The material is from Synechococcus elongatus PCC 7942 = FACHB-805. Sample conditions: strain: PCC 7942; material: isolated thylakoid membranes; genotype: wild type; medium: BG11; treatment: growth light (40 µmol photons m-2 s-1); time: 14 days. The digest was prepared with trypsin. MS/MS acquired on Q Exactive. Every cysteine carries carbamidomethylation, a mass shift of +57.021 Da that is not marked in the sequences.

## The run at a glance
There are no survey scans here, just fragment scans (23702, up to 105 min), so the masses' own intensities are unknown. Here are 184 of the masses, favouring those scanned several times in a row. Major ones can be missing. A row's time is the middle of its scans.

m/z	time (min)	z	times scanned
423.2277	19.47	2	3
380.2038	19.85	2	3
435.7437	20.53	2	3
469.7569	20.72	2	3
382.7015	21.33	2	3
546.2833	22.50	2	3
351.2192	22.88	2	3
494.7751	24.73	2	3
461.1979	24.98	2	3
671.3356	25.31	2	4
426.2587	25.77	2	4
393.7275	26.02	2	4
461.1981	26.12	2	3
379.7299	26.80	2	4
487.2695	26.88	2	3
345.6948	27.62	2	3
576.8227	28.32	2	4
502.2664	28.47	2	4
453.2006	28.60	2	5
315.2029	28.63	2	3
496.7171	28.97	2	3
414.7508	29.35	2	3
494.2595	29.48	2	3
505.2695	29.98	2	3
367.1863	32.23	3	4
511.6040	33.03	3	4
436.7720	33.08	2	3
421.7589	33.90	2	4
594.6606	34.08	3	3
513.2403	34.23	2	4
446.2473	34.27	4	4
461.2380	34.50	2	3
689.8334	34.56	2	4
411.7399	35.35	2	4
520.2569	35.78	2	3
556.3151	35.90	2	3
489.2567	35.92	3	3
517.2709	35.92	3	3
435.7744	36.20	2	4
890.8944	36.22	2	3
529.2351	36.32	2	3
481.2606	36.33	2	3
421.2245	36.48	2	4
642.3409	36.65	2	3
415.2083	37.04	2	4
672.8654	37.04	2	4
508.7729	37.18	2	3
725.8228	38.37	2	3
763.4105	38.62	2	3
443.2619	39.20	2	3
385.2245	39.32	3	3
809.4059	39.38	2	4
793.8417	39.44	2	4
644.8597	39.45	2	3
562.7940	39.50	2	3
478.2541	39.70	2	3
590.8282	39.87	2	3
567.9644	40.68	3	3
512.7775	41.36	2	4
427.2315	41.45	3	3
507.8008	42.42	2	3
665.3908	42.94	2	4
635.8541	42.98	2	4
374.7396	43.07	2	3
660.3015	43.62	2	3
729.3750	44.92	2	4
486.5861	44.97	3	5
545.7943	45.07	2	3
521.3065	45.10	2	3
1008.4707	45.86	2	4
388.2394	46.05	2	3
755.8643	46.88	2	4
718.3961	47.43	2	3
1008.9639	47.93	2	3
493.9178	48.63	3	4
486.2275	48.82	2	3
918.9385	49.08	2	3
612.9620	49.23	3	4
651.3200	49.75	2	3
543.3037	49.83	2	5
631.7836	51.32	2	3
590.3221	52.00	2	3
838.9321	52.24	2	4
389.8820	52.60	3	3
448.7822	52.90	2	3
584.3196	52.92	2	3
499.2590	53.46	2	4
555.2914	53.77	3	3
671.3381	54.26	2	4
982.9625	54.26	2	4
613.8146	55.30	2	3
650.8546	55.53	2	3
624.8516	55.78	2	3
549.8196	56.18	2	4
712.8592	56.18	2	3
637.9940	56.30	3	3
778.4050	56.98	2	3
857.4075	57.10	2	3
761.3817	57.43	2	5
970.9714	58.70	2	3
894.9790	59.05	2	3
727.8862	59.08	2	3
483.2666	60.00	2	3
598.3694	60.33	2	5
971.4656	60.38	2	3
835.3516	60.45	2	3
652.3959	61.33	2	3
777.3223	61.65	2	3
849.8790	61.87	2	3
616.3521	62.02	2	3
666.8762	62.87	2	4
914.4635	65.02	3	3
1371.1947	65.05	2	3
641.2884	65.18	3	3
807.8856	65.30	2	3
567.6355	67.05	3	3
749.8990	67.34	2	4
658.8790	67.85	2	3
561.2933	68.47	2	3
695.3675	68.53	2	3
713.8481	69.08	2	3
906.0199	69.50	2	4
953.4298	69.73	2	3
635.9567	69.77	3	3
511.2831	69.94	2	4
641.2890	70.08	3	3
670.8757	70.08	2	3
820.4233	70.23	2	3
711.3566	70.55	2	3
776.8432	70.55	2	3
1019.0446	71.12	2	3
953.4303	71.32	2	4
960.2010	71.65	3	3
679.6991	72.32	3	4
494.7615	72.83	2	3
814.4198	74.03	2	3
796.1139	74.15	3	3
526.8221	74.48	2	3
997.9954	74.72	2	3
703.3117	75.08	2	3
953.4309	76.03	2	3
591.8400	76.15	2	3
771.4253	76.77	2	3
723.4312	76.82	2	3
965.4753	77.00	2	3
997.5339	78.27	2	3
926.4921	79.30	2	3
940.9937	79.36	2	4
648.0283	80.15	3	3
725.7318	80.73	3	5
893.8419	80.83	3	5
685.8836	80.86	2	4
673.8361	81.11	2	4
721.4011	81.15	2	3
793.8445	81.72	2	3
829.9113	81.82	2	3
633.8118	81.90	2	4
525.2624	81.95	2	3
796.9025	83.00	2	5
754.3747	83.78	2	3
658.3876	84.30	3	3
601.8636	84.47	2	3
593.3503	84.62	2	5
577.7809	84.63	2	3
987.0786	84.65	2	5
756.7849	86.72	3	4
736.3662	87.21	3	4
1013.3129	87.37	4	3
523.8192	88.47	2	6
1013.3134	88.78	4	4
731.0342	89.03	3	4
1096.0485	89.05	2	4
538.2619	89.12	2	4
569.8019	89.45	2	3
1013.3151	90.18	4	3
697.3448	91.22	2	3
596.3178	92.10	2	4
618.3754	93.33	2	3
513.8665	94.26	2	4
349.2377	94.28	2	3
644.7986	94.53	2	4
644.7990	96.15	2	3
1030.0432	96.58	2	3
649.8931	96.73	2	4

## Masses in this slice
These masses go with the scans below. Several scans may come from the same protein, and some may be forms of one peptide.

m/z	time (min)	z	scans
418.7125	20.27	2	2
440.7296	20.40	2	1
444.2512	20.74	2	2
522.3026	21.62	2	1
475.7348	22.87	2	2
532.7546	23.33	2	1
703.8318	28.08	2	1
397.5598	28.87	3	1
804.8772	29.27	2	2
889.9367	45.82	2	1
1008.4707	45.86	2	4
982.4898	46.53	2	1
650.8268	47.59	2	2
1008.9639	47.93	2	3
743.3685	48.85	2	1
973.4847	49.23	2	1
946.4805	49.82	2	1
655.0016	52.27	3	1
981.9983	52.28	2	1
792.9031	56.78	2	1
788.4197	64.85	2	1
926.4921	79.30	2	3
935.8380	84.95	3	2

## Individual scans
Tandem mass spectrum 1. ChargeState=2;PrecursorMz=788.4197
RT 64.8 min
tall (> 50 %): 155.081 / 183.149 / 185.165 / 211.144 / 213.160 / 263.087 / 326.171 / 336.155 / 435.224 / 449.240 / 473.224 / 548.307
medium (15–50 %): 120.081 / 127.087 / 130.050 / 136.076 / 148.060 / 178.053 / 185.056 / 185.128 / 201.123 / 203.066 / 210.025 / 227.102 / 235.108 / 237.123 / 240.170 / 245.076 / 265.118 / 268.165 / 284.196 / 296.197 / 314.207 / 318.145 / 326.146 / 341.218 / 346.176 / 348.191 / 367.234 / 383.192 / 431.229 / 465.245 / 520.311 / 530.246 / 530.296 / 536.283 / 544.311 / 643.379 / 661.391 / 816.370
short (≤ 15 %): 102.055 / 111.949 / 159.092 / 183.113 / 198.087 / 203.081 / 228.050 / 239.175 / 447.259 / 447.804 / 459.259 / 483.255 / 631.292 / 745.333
Fragment annotation: 148.060 (y1), 263.087 (y2), 473.224 (y4), 530.246 (y5), 631.292 (y6), 745.333 (y8), 816.370 (y9), 213.160 (b2), 314.207 (b3), 548.307 (b5), 661.391 (b6), 130.050 (y1-H2O), 245.076 (y2-H2O), 296.197 (b3-H2O), 459.259 (b4-H2O), 530.296 (b5-H2O), 643.379 (b6-H2O), 185.165 (a2), 520.311 (a5), 268.165 (internal GPI), 284.196 (internal ALV), 318.145 (internal TYA-H2O), 326.171 (internal PID), 336.155 (internal TYA), 341.218 (internal LVAG), 348.191 (internal YAL), 383.192 (internal GPID), 435.224 (internal VTYA), 447.259 (internal YALV), 449.240 (internal TYAL), 102.055 (imm E), 136.076 (imm Y)
Best candidate: IVTYALVAGGTGPIDE, probability 99%
From: C-phycocyanin alpha subunit (cpcA1, P13530) (or a close relative)

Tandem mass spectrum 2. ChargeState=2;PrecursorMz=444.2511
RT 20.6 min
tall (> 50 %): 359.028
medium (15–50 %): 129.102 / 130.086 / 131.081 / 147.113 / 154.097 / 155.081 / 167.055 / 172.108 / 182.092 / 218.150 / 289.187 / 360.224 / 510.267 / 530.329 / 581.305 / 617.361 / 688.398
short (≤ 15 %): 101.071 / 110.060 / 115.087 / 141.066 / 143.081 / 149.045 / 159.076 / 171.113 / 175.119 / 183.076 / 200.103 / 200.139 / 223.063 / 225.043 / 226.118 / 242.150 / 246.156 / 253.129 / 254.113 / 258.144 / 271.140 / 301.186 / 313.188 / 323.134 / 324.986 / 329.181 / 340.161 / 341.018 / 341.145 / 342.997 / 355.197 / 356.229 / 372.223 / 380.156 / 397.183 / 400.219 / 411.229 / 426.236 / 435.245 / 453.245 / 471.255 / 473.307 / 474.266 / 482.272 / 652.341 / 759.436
Fragment annotation: 147.113 (y1), 218.150 (y2), 289.187 (y3), 360.224 (y4), 473.307 (y5), 530.329 (y6), 617.361 (y7), 688.398 (y8), 759.436 (y9), 200.103 (b2), 271.140 (b3), 129.102 (y1-H2O), 130.086 (y1-NH3), 200.139 (y2-H2O), 182.092 (b2-H2O), 183.076 (b2-NH3), 253.129 (b3-H2O), 254.113 (b3-NH3), 340.161 (b4-H2O), 341.145 (b4-NH3), 397.183 (b5-H2O), 510.267 (b6-H2O), 581.305 (b7-H2O), 652.341 (b8-H2O), 101.071 (a1), 172.108 (a2), 435.245 (precursor-H2O 2+), 115.087 (internal AA-CO), 131.081 (internal AS-CO), 141.066 (internal AS-H2O), 143.081 (internal AA), 159.076 (internal AS), 171.113 (internal GL), 242.150 (internal GLA), 258.144 (internal SGL), 313.188 (internal GLAA), 329.181 (internal ASGL)
Best candidate: QAASGLAAAK, probability 99%
From: C-phycocyanin alpha subunit (cpcA1, P13530) (or a close relative)

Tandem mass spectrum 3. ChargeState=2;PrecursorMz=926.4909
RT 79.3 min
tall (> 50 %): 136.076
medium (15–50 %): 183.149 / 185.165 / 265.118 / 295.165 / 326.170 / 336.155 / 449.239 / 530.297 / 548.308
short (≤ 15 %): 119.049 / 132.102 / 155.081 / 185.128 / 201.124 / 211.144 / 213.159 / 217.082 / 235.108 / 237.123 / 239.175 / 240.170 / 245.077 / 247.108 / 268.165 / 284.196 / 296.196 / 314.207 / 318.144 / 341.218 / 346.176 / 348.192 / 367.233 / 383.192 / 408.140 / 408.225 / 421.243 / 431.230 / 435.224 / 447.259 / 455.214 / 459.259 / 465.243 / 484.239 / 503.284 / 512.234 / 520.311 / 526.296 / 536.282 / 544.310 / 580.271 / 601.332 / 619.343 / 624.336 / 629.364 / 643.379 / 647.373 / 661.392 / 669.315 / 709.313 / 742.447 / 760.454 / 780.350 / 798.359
Compared with scan 1, the neutral mass is about 276.14 Da heavier. Recurring here: that scan's b2, b3, b5 and b6.
Fragment annotation: 132.102 (y1), 295.165 (y2), 213.159 (b2), 314.207 (b3), 548.308 (b5), 661.392 (b6), 760.454 (b7), 296.196 (b3-H2O), 459.259 (b4-H2O), 530.297 (b5-H2O), 643.379 (b6-H2O), 742.447 (b7-H2O), 185.165 (a2), 520.311 (a5), 155.081 (internal GP), 183.149 (internal PI-CO), 185.128 (internal AL), 201.124 (internal VT), 211.144 (internal PI), 217.082 (internal DE-CO), 235.108 (internal YA), 237.123 (internal TY-CO), 245.077 (internal DE), 247.108 (internal TY-H2O), 265.118 (internal TY), 268.165 (internal GPI), 284.196 (internal ALV), 318.144 (internal TYA-H2O), 326.170 (internal PID), 336.155 (internal TYA), 341.218 (internal LVAG), 348.192 (internal YAL), 383.192 (internal GPID), 408.140 (internal DEY), 435.224 (internal VTYA), 447.259 (internal YALV), 449.239 (internal TYAL), 455.214 (internal PIDE), 136.076 (imm Y)
Best candidate: IVTYALVAGGTGPIDEYL, probability 90%
From: C-phycocyanin alpha subunit (cpcA1, P13530) (or a close relative)

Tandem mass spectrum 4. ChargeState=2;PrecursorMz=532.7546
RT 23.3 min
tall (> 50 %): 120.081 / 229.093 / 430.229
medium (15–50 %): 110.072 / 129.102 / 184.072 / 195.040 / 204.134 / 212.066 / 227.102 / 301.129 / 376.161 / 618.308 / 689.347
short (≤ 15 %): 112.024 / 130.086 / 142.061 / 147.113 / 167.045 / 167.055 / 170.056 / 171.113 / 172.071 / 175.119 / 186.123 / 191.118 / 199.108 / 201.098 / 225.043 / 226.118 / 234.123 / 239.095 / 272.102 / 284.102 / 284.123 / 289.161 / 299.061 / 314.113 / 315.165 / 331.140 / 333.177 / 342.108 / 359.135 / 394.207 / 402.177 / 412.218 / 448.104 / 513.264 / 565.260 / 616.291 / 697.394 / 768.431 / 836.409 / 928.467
Fragment annotation: 147.113 (y1), 204.134 (y2), 333.177 (y3), 430.229 (y4), 618.308 (y6), 689.347 (y7), 836.409 (y8), 229.093 (b2), 376.161 (b3), 129.102 (y1-H2O), 130.086 (y1-NH3), 186.123 (y2-H2O), 315.165 (y3-H2O), 412.218 (y4-H2O), 513.264 (y5-H2O), 212.066 (b2-NH3), 359.135 (b3-NH3), 201.098 (a2), 171.113 (internal TP-CO), 199.108 (internal TP), 227.102 (internal PE), 284.123 (internal PEG), 120.081 (imm F)
Best candidate: NNFASTPEGK, probability 99%
From: C-phycocyanin alpha subunit (cpcA1, P13530) (or a close relative)

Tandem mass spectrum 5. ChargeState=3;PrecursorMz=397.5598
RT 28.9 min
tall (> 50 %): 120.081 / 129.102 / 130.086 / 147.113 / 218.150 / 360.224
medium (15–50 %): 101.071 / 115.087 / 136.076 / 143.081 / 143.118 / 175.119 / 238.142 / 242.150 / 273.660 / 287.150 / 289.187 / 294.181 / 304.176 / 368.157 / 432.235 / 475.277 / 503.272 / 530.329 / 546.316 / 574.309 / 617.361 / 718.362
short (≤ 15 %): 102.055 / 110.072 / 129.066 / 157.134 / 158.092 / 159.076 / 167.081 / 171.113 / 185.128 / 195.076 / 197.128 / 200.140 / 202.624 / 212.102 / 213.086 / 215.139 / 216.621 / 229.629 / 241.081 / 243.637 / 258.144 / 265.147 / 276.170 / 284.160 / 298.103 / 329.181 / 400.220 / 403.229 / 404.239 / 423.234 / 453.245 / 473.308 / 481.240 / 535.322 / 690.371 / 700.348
Against scan 2, the neutral mass is about 303.17 Da heavier. The peaks in common include scan 2's y1, y2, y3, y4, y5, y6 and y7. Shifted by that mass: scan 2's b2 to 503.272 (b4 here), b3 to 574.309 (b5 here).
Fragment annotation: 147.113 (y1), 218.150 (y2), 289.187 (y3), 360.224 (y4), 473.308 (y5), 530.329 (y6), 617.361 (y7), 304.176 (b2), 432.235 (b3), 216.621 (b3 2+), 503.272 (b4), 574.309 (b5), 718.362 (b7), 129.102 (y1-H2O), 130.086 (y1-NH3), 200.140 (y2-H2O), 287.150 (b2-NH3), 700.348 (b7-H2O), 404.239 (a3), 475.277 (a4), 546.316 (a5), 690.371 (a7), 115.087 (internal AA-CO), 143.081 (internal AA), 143.118 (internal GL-CO), 157.134 (internal LA-CO), 159.076 (internal AS), 171.113 (internal GL), 185.128 (internal LA), 242.150 (internal GLA), 258.144 (internal SGL), 329.181 (internal ASGL), 101.071 (imm Q), 120.081 (imm F)
Best candidate: FRQAASGLAAAK, probability 99%
From: C-phycocyanin alpha subunit (cpcA1, P13530) (or a close relative)

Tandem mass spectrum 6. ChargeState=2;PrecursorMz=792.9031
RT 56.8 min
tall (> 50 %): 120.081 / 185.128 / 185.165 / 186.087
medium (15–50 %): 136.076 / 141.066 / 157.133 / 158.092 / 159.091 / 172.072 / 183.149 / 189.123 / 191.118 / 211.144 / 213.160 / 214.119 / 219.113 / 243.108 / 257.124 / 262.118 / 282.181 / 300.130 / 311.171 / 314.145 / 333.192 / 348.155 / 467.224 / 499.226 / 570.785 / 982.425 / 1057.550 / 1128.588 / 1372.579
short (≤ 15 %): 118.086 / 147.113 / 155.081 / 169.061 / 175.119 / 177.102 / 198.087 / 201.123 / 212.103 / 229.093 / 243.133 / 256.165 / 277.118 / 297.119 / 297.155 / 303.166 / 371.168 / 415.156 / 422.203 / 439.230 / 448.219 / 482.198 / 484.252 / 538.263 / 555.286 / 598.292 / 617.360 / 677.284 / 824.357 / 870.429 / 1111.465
Fragment annotation: 118.086 (y1), 189.123 (y2), 303.166 (y3), 185.128 (b2), 256.165 (b3), 484.252 (b5), 555.286 (b6), 870.429 (b9), 467.224 (b5-NH3), 538.263 (b6-NH3), 157.133 (a2)
Best candidate: ALANNADSLVNGAANAV, probability 99%
From: C-phycocyanin alpha subunit (cpcA1, P13530) (or a close relative)

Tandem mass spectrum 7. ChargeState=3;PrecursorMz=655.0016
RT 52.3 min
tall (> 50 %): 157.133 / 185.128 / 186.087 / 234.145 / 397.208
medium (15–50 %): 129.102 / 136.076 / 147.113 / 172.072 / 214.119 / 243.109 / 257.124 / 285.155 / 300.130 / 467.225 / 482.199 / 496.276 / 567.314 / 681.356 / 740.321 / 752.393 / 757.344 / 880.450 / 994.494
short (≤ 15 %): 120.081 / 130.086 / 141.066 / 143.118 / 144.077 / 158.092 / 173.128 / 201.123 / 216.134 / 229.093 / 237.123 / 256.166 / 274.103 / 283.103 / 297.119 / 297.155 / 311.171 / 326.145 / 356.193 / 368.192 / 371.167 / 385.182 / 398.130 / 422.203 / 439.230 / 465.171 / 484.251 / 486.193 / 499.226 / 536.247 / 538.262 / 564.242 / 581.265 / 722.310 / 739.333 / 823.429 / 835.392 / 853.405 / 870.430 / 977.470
Relative to scan 6, the neutral mass is about 378.19 Da heavier. Shared peaks include scan 6's b2, b3, b5 and b9. Moved by the same mass: scan 6's y1 to 496.276 (y4 here), y2 to 567.314 (y5 here), y3 to 681.356 (y6 here).
Fragment annotation: 147.113 (y1), 234.145 (y2), 397.208 (y3), 496.276 (y4), 567.314 (y5), 681.356 (y6), 752.393 (y7), 823.429 (y8), 880.450 (y9), 994.494 (y10), 185.128 (b2), 256.166 (b3), 484.251 (b5), 757.344 (b8), 870.430 (b9), 129.102 (y1-H2O), 130.086 (y1-NH3), 216.134 (y2-H2O), 977.470 (y10-NH3), 467.225 (b5-NH3), 538.262 (b6-NH3), 739.333 (b8-H2O), 740.321 (b8-NH3), 853.405 (b9-NH3), 157.133 (a2), 144.077 (internal NG-CO), 158.092 (internal AN-CO), 172.072 (internal NG), 173.128 (internal SL-CO), 186.087 (internal AN), 201.123 (internal SL), 214.119 (internal VN), 229.093 (internal NN), 243.109 (internal NGA), 257.124 (internal AAN), 274.103 (internal ADS), 285.155 (internal NAV), 300.130 (internal ANN), 356.193 (internal ANAV), 371.167 (internal ANNA), 136.076 (imm Y)
Best candidate: ALANNADSLVNGAANAVYSK, probability 99%
From: C-phycocyanin alpha subunit (cpcA1, P13530) (or a close relative)

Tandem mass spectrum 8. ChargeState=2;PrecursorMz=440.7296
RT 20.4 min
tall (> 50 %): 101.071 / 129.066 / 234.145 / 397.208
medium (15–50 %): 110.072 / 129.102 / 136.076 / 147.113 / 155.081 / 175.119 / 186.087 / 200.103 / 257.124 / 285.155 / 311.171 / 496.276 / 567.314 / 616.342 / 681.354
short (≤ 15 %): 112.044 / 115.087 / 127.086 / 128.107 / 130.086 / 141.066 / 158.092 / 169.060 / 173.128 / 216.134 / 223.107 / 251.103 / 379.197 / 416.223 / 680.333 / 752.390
Relative to scan 7, the neutral mass is about 1082.54 Da lighter. Recurring here: scan 7's y1, y2, y3, y4, y5, y6 and y7.
Fragment annotation: 147.113 (y1), 234.145 (y2), 397.208 (y3), 496.276 (y4), 567.314 (y5), 681.354 (y6), 752.390 (y7), 129.066 (b2), 200.103 (b3), 129.102 (y1-H2O), 130.086 (y1-NH3), 216.134 (y2-H2O), 379.197 (y3-H2O), 101.071 (a2), 158.092 (internal AN-CO), 186.087 (internal AN), 223.107 (internal YS-CO), 251.103 (internal YS), 257.124 (internal AAN), 285.155 (internal NAV), 136.076 (imm Y)
Best candidate: GAANAVYSK, probability 99%
From: C-phycocyanin alpha subunit (cpcA1, P13530) (or a close relative)

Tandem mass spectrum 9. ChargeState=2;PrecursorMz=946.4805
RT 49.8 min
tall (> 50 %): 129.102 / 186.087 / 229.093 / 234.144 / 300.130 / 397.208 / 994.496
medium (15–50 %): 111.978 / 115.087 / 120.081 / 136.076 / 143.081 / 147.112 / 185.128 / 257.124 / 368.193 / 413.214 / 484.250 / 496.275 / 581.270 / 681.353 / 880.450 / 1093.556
Relative to scan 7, this peptide measures about 71.04 Da lighter. Recurring here: that scan's y1, y2, y3, y4, y6, y9 and y10. Moved by the same mass: scan 7's b3 to 185.128 (b2 here), b5 to 413.214 (b4 here).
Fragment annotation: 147.112 (y1), 234.144 (y2), 397.208 (y3), 496.275 (y4), 681.353 (y6), 880.450 (y9), 994.496 (y10), 1093.556 (y11), 185.128 (b2), 413.214 (b4), 484.250 (b5), 129.102 (y1-H2O), 581.270 (b6-H2O), 115.087 (internal AA-CO), 143.081 (internal AA), 186.087 (internal AN), 229.093 (internal NN), 257.124 (internal AAN), 300.130 (internal ANN), 136.076 (imm Y)
Best candidate: LANNADSLVNGAANAVYSK, probability 99%
From: C-phycocyanin alpha subunit (cpcA1, P13530) (or a close relative)

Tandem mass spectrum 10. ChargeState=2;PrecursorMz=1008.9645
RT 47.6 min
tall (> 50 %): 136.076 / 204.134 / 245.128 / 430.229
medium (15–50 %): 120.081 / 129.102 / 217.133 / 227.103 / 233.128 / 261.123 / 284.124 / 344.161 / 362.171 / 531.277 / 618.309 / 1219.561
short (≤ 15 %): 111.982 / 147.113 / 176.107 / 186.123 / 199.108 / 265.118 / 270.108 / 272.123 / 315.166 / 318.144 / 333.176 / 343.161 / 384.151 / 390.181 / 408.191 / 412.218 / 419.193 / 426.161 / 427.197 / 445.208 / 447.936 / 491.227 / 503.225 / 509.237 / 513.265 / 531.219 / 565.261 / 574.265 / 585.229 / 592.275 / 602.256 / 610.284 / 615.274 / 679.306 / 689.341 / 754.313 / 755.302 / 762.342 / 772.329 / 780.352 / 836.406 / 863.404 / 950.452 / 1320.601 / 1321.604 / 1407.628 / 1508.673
Compared with scan 4, the neutral mass is about 952.42 Da heavier. The peaks in common include scan 4's y1, y2, y3, y4, y6, y7 and y8.
Fragment annotation: 147.113 (y1), 204.134 (y2), 333.176 (y3), 430.229 (y4), 531.277 (y5), 618.309 (y6), 689.341 (y7), 836.406 (y8), 950.452 (y9), 1219.561 (y12), 1320.601 (y13), 1407.628 (y14), 1508.673 (y15), 245.128 (b2), 408.191 (b3), 509.237 (b4), 610.284 (b5), 129.102 (y1-H2O), 186.123 (y2-H2O), 315.166 (y3-H2O), 412.218 (y4-H2O), 513.265 (y5-H2O), 390.181 (b3-H2O), 491.227 (b4-H2O), 592.275 (b5-H2O), 679.306 (b6-H2O), 780.352 (b7-H2O), 217.133 (a2), 199.108 (internal TP), 227.103 (internal PE), 233.128 (internal PY-CO), 261.123 (internal PY), 265.118 (internal YT), 270.108 (internal PGN(+0.98)), 284.124 (internal PEG), 343.161 (internal STPG), 344.161 (internal PYT-H2O), 362.171 (internal PYT), 384.151 (internal PGN(+0.98)N), 531.219 (internal PGN(+0.98)NF), 602.256 (internal PGN(+0.98)NFA), 120.081 (imm F), 136.076 (imm Y), 1321.604 (y13 iso1)
Best candidate: FPYTTSTPGN(+0.98)NFASTPEGK, probability 85%; else FPYTTSTPGNN(+0.98)FASTPEGK, probability 10%
Localization is not certain.
From: C-phycocyanin alpha subunit (cpcA1, P13530) (or a close relative)

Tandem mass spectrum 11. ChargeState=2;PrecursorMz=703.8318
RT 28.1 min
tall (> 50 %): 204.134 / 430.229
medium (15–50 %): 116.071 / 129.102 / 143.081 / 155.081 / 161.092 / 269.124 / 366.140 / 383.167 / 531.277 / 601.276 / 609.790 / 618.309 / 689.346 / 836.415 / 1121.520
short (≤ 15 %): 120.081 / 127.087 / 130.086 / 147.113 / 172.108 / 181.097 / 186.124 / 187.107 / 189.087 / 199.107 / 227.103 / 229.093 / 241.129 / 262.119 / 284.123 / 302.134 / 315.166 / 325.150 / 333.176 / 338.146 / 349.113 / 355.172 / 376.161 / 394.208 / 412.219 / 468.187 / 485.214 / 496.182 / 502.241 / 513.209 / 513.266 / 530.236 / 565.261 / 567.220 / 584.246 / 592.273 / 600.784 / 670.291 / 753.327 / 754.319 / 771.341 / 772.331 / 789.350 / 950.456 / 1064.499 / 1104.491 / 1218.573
Against scan 4, the neutral mass is about 342.15 Da heavier. Recurring here: that scan's y1, y2, y3, y4, y6, y7 and y8.
Fragment annotation: 147.113 (y1), 204.134 (y2), 333.176 (y3), 430.229 (y4), 531.277 (y5), 618.309 (y6), 689.346 (y7), 836.415 (y8), 950.456 (y9), 1064.499 (y10), 1121.520 (y11), 1218.573 (y12), 609.790 (y12 2+), 189.087 (b2), 789.350 (b8), 129.102 (y1-H2O), 130.086 (y1-NH3), 186.124 (y2-H2O), 187.107 (y2-NH3), 315.166 (y3-H2O), 412.219 (y4-H2O), 513.266 (y5-H2O), 601.276 (y6-NH3), 1104.491 (y11-NH3), 600.784 (y12-H2O 2+), 325.150 (b4-H2O), 771.341 (b8-H2O), 772.331 (b8-NH3), 161.092 (a2), 127.087 (internal PG-CO), 155.081 (internal PG), 181.097 (internal TP-H2O), 199.107 (internal TP), 227.103 (internal PE), 229.093 (internal NN), 262.119 (internal NF), 269.124 (internal PGN), 284.123 (internal PEG), 376.161 (internal NNF), 383.167 (internal PGNN), 530.236 (internal PGNNF), 120.081 (imm F)
Best candidate: STPGNNFASTPEGK, probability 99%
From: C-phycocyanin alpha subunit (cpcA1, P13530) (or a close relative)

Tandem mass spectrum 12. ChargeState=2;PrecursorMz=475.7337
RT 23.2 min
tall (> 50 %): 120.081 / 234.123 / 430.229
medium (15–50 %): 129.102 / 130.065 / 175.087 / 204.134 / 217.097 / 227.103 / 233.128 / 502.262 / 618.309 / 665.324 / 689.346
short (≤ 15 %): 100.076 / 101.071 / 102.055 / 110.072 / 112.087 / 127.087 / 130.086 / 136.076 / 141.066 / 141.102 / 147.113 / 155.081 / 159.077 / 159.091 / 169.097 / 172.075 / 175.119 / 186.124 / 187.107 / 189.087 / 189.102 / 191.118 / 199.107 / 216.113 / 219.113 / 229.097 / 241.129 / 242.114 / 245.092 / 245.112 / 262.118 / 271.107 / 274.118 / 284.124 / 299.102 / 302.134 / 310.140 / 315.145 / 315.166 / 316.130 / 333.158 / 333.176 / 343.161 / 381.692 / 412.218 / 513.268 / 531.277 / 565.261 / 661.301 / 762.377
Against scan 4, this peptide measures about 114.04 Da lighter. Shared peaks include scan 4's y1, y2, y3, y4, y6 and y7. Shifted by that mass: that scan's b3 to 262.118 (b2 here).
Fragment annotation: 147.113 (y1), 204.134 (y2), 333.176 (y3), 430.229 (y4), 531.277 (y5), 618.309 (y6), 689.346 (y7), 262.118 (b2), 333.158 (b3), 129.102 (y1-H2O), 130.086 (y1-NH3), 186.124 (y2-H2O), 187.107 (y2-NH3), 315.166 (y3-H2O), 412.218 (y4-H2O), 513.268 (y5-H2O), 245.092 (b2-NH3), 315.145 (b3-H2O), 316.130 (b3-NH3), 234.123 (a2), 141.066 (internal AS-H2O), 159.077 (internal AS), 189.087 (internal ST), 191.118 (internal FA-CO), 199.107 (internal TP), 219.113 (internal FA), 227.103 (internal PE), 284.124 (internal PEG), 102.055 (imm E), 120.081 (imm F)
Best candidate: NFASTPEGK, probability 99%
From: C-phycocyanin alpha subunit (cpcA1, P13530) (or a close relative)

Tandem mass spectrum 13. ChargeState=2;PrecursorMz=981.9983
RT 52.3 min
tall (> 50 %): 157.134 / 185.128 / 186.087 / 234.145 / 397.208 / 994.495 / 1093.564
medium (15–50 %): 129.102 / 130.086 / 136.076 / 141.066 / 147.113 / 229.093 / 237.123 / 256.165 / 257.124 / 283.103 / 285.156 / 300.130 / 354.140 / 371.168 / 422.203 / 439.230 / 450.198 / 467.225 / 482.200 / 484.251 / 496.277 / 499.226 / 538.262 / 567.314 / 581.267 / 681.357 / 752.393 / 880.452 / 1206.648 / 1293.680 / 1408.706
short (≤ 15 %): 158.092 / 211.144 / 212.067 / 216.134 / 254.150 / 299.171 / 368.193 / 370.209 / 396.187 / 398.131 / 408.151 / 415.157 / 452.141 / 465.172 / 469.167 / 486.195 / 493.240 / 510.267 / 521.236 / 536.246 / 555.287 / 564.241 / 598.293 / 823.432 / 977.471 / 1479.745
The same neutral mass as scan 7, in a different charge state and at about the same time. Shared peaks include scan 7's y3, y4, y5, y6, y7, y8, y9 and y10.
Fragment annotation: 147.113 (y1), 234.145 (y2), 397.208 (y3), 496.277 (y4), 567.314 (y5), 681.357 (y6), 752.393 (y7), 823.432 (y8), 880.452 (y9), 994.495 (y10), 1093.564 (y11), 1206.648 (y12), 1293.680 (y13), 1408.706 (y14), 1479.745 (y15), 185.128 (b2), 256.165 (b3), 370.209 (b4), 484.251 (b5), 555.287 (b6), 129.102 (y1-H2O), 130.086 (y1-NH3), 216.134 (y2-H2O), 977.471 (y10-NH3), 467.225 (b5-NH3), 538.262 (b6-NH3), 157.134 (a2), 158.092 (internal AN-CO), 186.087 (internal AN), 229.093 (internal NN), 257.124 (internal AAN), 285.156 (internal NAV), 299.171 (internal LAN), 300.130 (internal ANN), 371.168 (internal ANNA), 415.157 (internal NNAD), 136.076 (imm Y)
Best candidate: ALANNADSLVNGAANAVYSK, probability 99%
From: C-phycocyanin alpha subunit (cpcA1, P13530) (or a close relative)

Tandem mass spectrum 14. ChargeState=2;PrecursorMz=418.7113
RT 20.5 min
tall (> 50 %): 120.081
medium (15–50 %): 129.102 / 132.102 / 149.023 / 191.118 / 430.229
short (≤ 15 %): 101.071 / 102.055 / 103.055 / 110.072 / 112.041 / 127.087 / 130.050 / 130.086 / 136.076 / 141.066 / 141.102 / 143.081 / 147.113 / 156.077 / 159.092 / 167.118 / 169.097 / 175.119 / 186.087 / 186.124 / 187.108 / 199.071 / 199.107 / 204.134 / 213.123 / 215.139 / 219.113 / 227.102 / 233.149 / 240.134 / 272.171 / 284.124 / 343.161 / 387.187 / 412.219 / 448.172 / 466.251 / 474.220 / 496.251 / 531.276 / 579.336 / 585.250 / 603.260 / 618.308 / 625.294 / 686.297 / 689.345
Relative to scan 12, the neutral mass is about 114.04 Da lighter. Shared peaks include scan 12's y1, y2, y4, y5, y6 and y7. Shifted by that mass: scan 12's b3 to 219.113 (b2 here).
Fragment annotation: 147.113 (y1), 204.134 (y2), 430.229 (y4), 531.276 (y5), 618.308 (y6), 689.345 (y7), 219.113 (b2), 129.102 (y1-H2O), 130.086 (y1-NH3), 186.124 (y2-H2O), 187.108 (y2-NH3), 412.219 (y4-H2O), 191.118 (a2), 199.107 (internal TP), 227.102 (internal PE), 284.124 (internal PEG), 102.055 (imm E), 120.081 (imm F)
Best candidate: FASTPEGK, probability 99%
From: C-phycocyanin alpha subunit (cpcA1, P13530) (or a close relative)

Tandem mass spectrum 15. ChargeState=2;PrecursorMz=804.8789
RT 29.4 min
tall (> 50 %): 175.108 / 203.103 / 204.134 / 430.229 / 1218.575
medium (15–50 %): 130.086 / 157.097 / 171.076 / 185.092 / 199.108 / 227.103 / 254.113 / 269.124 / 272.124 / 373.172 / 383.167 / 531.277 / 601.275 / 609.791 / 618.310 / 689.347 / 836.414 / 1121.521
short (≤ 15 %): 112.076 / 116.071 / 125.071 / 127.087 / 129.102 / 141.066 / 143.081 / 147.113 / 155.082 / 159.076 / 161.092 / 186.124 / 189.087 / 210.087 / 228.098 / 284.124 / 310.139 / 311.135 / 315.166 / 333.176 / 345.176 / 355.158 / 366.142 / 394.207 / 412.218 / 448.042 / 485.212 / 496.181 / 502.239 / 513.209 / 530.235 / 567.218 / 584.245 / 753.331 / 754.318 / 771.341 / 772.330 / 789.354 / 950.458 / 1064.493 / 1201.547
Against scan 11, the neutral mass is about 202.09 Da heavier. The peaks in common include that scan's y6, y7, y8, y9, y10, y11, y12 and y12 2+.
Fragment annotation: 147.113 (y1), 204.134 (y2), 333.176 (y3), 430.229 (y4), 531.277 (y5), 618.310 (y6), 689.347 (y7), 836.414 (y8), 950.458 (y9), 1064.493 (y10), 1121.521 (y11), 1218.575 (y12), 609.791 (y12 2+), 203.103 (b2), 129.102 (y1-H2O), 130.086 (y1-NH3), 186.124 (y2-H2O), 315.166 (y3-H2O), 412.218 (y4-H2O), 1201.547 (y12-NH3), 185.092 (b2-H2O), 272.124 (b3-H2O), 373.172 (b4-H2O), 175.108 (a2), 127.087 (internal PG-CO), 141.066 (internal AS-H2O), 155.082 (internal PG), 159.076 (internal AS), 161.092 (internal TS-CO), 171.076 (internal TS-H2O), 189.087 (internal TS), 199.108 (internal TP), 227.103 (internal PE), 269.124 (internal PGN), 284.124 (internal PEG), 383.167 (internal PGNN), 530.235 (internal PGNNF), 601.275 (internal PGNNFA)
Best candidate: TTSTPGNNFASTPEGK, probability 99%
From: C-phycocyanin alpha subunit (cpcA1, P13530) (or a close relative)

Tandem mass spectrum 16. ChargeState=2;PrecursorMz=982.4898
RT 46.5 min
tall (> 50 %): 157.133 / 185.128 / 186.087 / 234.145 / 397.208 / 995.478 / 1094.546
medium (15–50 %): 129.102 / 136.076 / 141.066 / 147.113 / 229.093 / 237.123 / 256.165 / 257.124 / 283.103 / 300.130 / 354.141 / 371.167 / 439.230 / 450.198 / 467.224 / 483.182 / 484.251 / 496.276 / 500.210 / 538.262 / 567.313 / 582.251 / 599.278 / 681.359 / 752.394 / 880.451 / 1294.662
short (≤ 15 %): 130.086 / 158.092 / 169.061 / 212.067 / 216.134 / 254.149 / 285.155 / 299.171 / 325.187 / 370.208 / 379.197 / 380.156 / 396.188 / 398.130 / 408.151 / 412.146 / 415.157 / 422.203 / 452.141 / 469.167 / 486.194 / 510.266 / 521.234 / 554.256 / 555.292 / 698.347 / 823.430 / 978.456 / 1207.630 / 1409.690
Compared with scan 7, this peptide measures about 0.98 Da heavier. Recurring here: that scan's y2, y3, y4, y5, y6, y7, y8 and y9. Shifted by that mass: that scan's y10 to 995.478.
Fragment annotation: 147.113 (y1), 234.145 (y2), 397.208 (y3), 496.276 (y4), 567.313 (y5), 681.359 (y6), 752.394 (y7), 823.430 (y8), 880.451 (y9), 995.478 (y10), 1094.546 (y11), 1207.630 (y12), 1294.662 (y13), 1409.690 (y14), 185.128 (b2), 256.165 (b3), 370.208 (b4), 484.251 (b5), 555.292 (b6), 129.102 (y1-H2O), 130.086 (y1-NH3), 216.134 (y2-H2O), 379.197 (y3-H2O), 978.456 (y10-NH3), 467.224 (b5-NH3), 538.262 (b6-NH3), 157.133 (a2), 158.092 (internal AN-CO), 186.087 (internal AN), 229.093 (internal NN), 257.124 (internal AAN), 285.155 (internal NAV), 299.171 (internal LAN), 300.130 (internal ANN), 371.167 (internal ANNA), 415.157 (internal NNAD), 136.076 (imm Y)
Best candidate: ALANNADSLVN(+0.98)GAANAVYSK, probability 99%
From: C-phycocyanin alpha subunit (cpcA1, P13530) (or a close relative)

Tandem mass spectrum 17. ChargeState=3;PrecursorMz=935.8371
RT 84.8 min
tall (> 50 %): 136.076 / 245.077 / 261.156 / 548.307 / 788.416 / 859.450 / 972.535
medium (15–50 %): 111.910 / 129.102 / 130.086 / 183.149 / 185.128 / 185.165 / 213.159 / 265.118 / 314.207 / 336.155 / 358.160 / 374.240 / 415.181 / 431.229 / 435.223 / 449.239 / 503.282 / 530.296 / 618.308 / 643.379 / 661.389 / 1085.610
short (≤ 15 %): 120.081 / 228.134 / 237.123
Compared with scan 3, the neutral mass is about 953.52 Da heavier. The peaks in common include scan 3's b2, b3, b5 and b6. Shifted by that mass: that scan's y1 to 1085.610 (y10 here).
Fragment annotation: 261.156 (y2), 374.240 (y3), 503.282 (y4), 618.308 (y5), 788.416 (y7), 859.450 (y8), 972.535 (y9), 1085.610 (y10), 213.159 (b2), 314.207 (b3), 548.307 (b5), 661.389 (b6), 129.102 (y1-H2O), 130.086 (y1-NH3), 530.296 (b5-H2O), 643.379 (b6-H2O), 185.165 (a2), 185.128 (internal AL), 228.134 (internal IN), 237.123 (internal TY-CO), 245.077 (internal DE), 265.118 (internal TY), 336.155 (internal TYA), 358.160 (internal IDE), 415.181 (internal GLDE), 435.223 (internal VTYA), 449.239 (internal TYAL), 136.076 (imm Y)
Best candidate: IVTYALVAGGTGPIDEYLLAGLDEINK, probability 90%
From: C-phycocyanin alpha subunit (cpcA1, P13530) (or a close relative)

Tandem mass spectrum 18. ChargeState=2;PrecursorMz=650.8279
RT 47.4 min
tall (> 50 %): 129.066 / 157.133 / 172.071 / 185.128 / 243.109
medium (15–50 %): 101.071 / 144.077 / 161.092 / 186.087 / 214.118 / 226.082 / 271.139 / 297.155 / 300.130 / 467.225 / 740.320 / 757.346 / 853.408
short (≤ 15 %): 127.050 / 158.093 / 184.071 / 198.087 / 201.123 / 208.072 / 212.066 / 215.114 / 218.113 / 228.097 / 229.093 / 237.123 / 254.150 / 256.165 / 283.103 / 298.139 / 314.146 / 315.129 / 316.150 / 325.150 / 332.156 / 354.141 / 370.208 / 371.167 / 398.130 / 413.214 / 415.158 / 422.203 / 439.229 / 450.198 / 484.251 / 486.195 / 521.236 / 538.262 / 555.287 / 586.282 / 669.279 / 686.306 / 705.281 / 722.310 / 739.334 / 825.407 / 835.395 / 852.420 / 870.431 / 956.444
Relative to scan 6, this peptide measures about 284.15 Da lighter. Shared peaks include that scan's b2, b3, b5, b6 and b9.
Fragment annotation: 161.092 (y2), 218.113 (y3), 332.156 (y4), 185.128 (b2), 256.165 (b3), 370.208 (b4), 484.251 (b5), 555.287 (b6), 757.346 (b8), 870.431 (b9), 314.146 (y4-H2O), 315.129 (y4-NH3), 467.225 (b5-NH3), 538.262 (b6-NH3), 739.334 (b8-H2O), 740.320 (b8-NH3), 852.420 (b9-H2O), 853.408 (b9-NH3), 157.133 (a2), 243.109 (internal NGA), 271.139 (internal VNG), 298.139 (internal DSL-H2O), 300.130 (internal ANN), 316.150 (internal DSL), 371.167 (internal ANNA), 413.214 (internal LANN), 415.158 (internal NNAD)
Best candidate: ALANNADSLVNGAA, probability 99%
From: C-phycocyanin alpha subunit (cpcA1, P13530) (or a close relative)

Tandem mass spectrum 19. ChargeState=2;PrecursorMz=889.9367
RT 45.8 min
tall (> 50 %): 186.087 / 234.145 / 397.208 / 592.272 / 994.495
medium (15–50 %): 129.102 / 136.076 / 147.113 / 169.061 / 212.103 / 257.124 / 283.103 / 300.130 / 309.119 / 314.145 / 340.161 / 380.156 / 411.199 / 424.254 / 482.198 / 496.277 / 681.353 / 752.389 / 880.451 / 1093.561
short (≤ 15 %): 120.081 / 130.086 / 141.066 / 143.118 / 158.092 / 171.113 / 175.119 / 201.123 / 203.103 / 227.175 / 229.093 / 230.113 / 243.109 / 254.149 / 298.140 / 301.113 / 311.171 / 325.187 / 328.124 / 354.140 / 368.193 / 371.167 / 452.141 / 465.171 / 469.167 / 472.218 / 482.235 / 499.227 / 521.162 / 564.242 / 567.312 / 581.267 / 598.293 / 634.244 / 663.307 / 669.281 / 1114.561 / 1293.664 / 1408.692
Against scan 9, this peptide measures about 113.09 Da lighter. Recurring here: scan 9's y1, y2, y3, y4, y6, y9, y10 and y11. Moved by the same mass: scan 9's b4 to 300.130 (b3 here), b5 to 371.167 (b4 here).
Fragment annotation: 147.113 (y1), 234.145 (y2), 397.208 (y3), 496.277 (y4), 567.312 (y5), 681.353 (y6), 752.389 (y7), 880.451 (y9), 994.495 (y10), 1093.561 (y11), 1408.692 (y14), 186.087 (b2), 300.130 (b3), 371.167 (b4), 129.102 (y1-H2O), 130.086 (y1-NH3), 169.061 (b2-NH3), 283.103 (b3-NH3), 354.140 (b4-NH3), 469.167 (b5-NH3), 669.281 (b7-NH3), 158.092 (a2), 143.118 (internal AV-CO), 171.113 (internal AV), 201.123 (internal SL), 229.093 (internal NN), 243.109 (internal NGA), 257.124 (internal AAN), 301.113 (internal NAD), 314.145 (internal NGAA), 136.076 (imm Y)
Best candidate: ANNADSLVNGAANAVYSK, probability 99%
From: C-phycocyanin alpha subunit (cpcA1, P13530) (or a close relative)

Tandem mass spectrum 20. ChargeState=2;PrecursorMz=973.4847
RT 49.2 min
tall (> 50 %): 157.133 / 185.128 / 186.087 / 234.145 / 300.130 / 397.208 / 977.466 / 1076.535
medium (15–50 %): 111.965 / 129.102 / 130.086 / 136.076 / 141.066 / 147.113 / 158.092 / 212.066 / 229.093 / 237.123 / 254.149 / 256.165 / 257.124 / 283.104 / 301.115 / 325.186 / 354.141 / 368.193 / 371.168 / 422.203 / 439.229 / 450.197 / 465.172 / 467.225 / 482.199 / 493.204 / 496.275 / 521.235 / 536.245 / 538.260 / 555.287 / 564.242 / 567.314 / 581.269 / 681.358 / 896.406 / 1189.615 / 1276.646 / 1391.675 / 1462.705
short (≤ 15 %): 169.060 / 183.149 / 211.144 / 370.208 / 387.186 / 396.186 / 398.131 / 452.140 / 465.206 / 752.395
Compared with scan 13, this peptide measures about 17.03 Da lighter. Shared peaks include that scan's b6, y1, y2, y3, y4, y5, y6 and y7. Moved by the same mass: that scan's y10 to 977.466, y11 to 1076.535, y12 to 1189.615, y13 to 1276.646, y14 to 1391.675.
Fragment annotation: 147.113 (y1), 234.145 (y2), 397.208 (y3), 496.275 (y4), 567.314 (y5), 681.358 (y6), 752.395 (y7), 977.466 (y10), 1076.535 (y11), 1189.615 (y12), 1276.646 (y13), 1391.675 (y14), 1462.705 (y15), 185.128 (b2), 256.165 (b3), 370.208 (b4), 555.287 (b6), 129.102 (y1-H2O), 130.086 (y1-NH3), 467.225 (b5-NH3), 538.260 (b6-NH3), 157.133 (a2), 158.092 (internal AN-CO), 186.087 (internal AN), 229.093 (internal NN), 257.124 (internal AAN), 300.130 (internal ANN), 301.115 (internal NAD), 371.168 (internal ANNA), 387.186 (internal ADSL), 136.076 (imm Y)
Best candidate: ALANNADSLVN(-17.03)GAANAVYSK, probability 70%
From: C-phycocyanin alpha subunit (cpcA1, P13530) (or a close relative), if the peptide is right

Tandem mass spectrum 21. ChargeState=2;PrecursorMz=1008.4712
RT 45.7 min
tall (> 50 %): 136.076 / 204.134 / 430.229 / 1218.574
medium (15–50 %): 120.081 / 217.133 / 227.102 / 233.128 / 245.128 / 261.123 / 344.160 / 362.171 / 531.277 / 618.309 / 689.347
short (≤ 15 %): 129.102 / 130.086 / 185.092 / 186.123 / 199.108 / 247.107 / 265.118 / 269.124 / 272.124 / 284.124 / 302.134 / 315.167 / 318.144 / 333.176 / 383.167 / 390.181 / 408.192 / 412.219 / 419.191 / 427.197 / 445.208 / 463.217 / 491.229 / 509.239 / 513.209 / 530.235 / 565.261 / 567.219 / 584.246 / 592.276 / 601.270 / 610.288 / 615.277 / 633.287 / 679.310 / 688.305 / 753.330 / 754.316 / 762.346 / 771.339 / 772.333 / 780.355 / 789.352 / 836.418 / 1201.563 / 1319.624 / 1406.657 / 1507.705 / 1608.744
Against scan 10, the neutral mass is about 0.99 Da lighter. The peaks in common include scan 10's b5, y2, y3, y4, y5, y6, y7 and y8. Shifted by that mass: scan 10's y12 to 1218.574, y13 to 1319.624, y14 to 1406.657, y15 to 1507.705.
Fragment annotation: 204.134 (y2), 333.176 (y3), 430.229 (y4), 531.277 (y5), 618.309 (y6), 689.347 (y7), 836.418 (y8), 1218.574 (y12), 1319.624 (y13), 1406.657 (y14), 1507.705 (y15), 1608.744 (y16), 245.128 (b2), 408.192 (b3), 509.239 (b4), 610.288 (b5), 129.102 (y1-H2O), 130.086 (y1-NH3), 186.123 (y2-H2O), 315.167 (y3-H2O), 412.219 (y4-H2O), 390.181 (b3-H2O), 491.229 (b4-H2O), 592.276 (b5-H2O), 679.310 (b6-H2O), 780.355 (b7-H2O), 217.133 (a2), 199.108 (internal TP), 227.102 (internal PE), 233.128 (internal PY-CO), 247.107 (internal YT-H2O), 261.123 (internal PY), 265.118 (internal YT), 269.124 (internal PGN), 284.124 (internal PEG), 344.160 (internal PYT-H2O), 362.171 (internal PYT), 383.167 (internal PGNN), 463.217 (internal PYTT), 530.235 (internal PGNNF), 601.270 (internal PGNNFA), 120.081 (imm F), 136.076 (imm Y)
Best candidate: FPYTTSTPGNNFASTPEGK, probability 99%
From: C-phycocyanin alpha subunit (cpcA1, P13530) (or a close relative)

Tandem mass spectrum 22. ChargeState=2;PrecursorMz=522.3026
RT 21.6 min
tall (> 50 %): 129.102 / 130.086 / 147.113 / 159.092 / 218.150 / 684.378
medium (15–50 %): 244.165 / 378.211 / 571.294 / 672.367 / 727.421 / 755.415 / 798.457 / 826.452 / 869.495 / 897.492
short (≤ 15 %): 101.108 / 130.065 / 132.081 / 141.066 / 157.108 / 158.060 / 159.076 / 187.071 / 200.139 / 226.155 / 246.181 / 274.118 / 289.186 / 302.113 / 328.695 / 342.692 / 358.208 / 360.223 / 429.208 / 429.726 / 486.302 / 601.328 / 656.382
Against scan 5, this peptide measures about 147.07 Da lighter. The peaks in common include scan 5's y1, y2, y3 and y4. Moved by the same mass: that scan's b7 to 571.294 (b6 here).
Fragment annotation: 147.113 (y1), 218.150 (y2), 289.186 (y3), 360.223 (y4), 571.294 (b6), 684.378 (b7), 342.692 (b7 2+), 755.415 (b8), 378.211 (b8 2+), 826.452 (b9), 897.492 (b10), 129.102 (y1-H2O), 130.086 (y1-NH3), 200.139 (y2-H2O), 656.382 (a7), 727.421 (a8), 798.457 (a9), 869.495 (a10), 141.066 (internal AS-H2O), 159.076 (internal AS), 101.108 (imm K)
Best candidate: RQAASGLAAAK, probability 99%
From: C-phycocyanin alpha subunit (cpcA1, P13530) (or a close relative)

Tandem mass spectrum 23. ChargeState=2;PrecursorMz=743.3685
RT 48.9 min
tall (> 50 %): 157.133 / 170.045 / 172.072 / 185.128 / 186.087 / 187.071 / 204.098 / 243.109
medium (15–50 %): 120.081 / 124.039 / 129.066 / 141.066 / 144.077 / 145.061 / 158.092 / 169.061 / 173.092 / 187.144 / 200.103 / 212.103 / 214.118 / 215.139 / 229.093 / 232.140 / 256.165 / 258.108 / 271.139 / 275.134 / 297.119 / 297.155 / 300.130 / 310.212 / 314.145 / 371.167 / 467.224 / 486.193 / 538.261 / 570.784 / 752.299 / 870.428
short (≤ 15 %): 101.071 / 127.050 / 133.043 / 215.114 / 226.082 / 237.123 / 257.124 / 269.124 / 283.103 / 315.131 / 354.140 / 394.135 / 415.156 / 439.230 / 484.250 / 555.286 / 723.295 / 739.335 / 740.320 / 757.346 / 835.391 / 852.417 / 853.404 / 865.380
Relative to scan 6, the neutral mass is about 99.07 Da lighter. Recurring here: that scan's b2, b3, b5, b6 and b9. Moved by the same mass: that scan's y3 to 204.098 (y2 here).
Fragment annotation: 204.098 (y2), 275.134 (y3), 185.128 (b2), 256.165 (b3), 484.250 (b5), 555.286 (b6), 757.346 (b8), 870.428 (b9), 186.087 (y2-H2O), 187.071 (y2-NH3), 257.124 (y3-H2O), 258.108 (y3-NH3), 467.224 (b5-NH3), 538.261 (b6-NH3), 739.335 (b8-H2O), 740.320 (b8-NH3), 852.417 (b9-H2O), 853.404 (b9-NH3), 157.133 (a2), 200.103 (internal GAA), 243.109 (internal NGA), 271.139 (internal VNG), 300.130 (internal ANN), 314.145 (internal NGAA), 371.167 (internal ANNA), 415.156 (internal NNAD)
Best candidate: ALANNADSLVNGAANA, probability 99%
From: C-phycocyanin alpha subunit (cpcA1, P13530) (or a close relative)

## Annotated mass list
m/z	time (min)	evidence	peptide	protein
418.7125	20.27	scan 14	FASTPEGK	cpcA1 (or a close relative)
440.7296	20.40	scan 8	GAANAVYSK	cpcA1 (or a close relative)
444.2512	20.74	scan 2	QAASGLAAAK	cpcA1 (or a close relative)
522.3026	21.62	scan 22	RQAASGLAAAK	cpcA1 (or a close relative)
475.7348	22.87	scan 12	NFASTPEGK	cpcA1 (or a close relative)
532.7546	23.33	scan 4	NNFASTPEGK	cpcA1 (or a close relative)
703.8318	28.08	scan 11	STPGNNFASTPEGK	cpcA1 (or a close relative)
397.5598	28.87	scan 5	FRQAASGLAAAK	cpcA1 (or a close relative)
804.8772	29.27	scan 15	TTSTPGNNFASTPEGK	cpcA1 (or a close relative)
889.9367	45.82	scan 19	ANNADSLVNGAANAVYSK	cpcA1 (or a close relative)
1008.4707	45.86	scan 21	FPYTTSTPGNNFASTPEGK	cpcA1 (or a close relative)
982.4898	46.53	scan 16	ALANNADSLVN(+0.98)GAANAVYSK	cpcA1 (or a close relative)
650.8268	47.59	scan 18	ALANNADSLVNGAA	cpcA1 (or a close relative)
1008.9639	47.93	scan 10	FPYTTSTPGN(+0.98)NFASTPEGK (site uncertain)	cpcA1 (or a close relative)
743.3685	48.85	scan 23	ALANNADSLVNGAANA	cpcA1 (or a close relative)
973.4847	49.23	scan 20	ALANNADSLVN(-17.03)GAANAVYSK (uncertain)	cpcA1 (or a close relative), if the peptide is right
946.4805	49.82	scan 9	LANNADSLVNGAANAVYSK	cpcA1 (or a close relative)
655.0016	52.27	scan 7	ALANNADSLVNGAANAVYSK	cpcA1 (or a close relative)
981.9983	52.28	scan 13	ALANNADSLVNGAANAVYSK	cpcA1 (or a close relative)
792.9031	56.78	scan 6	ALANNADSLVNGAANAV	cpcA1 (or a close relative)
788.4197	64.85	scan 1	IVTYALVAGGTGPIDE	cpcA1 (or a close relative)
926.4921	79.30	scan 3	IVTYALVAGGTGPIDEYL	cpcA1 (or a close relative)
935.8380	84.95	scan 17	IVTYALVAGGTGPIDEYLLAGLDEINK	cpcA1 (or a close relative)

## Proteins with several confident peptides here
- Scans 1, 2, 3, 4, 5, 6, 7, 8, 9, 10, 11, 12, 13, 14, 15, 16, 17, 18, 19, 21, 22 and 23: 19 peptides of C-phycocyanin alpha subunit (cpcA1, P13530). These scans cover residues 32-82 and 95-121 of its 163 residues. Each could also come from a close relative. Scan 20 may belong here too.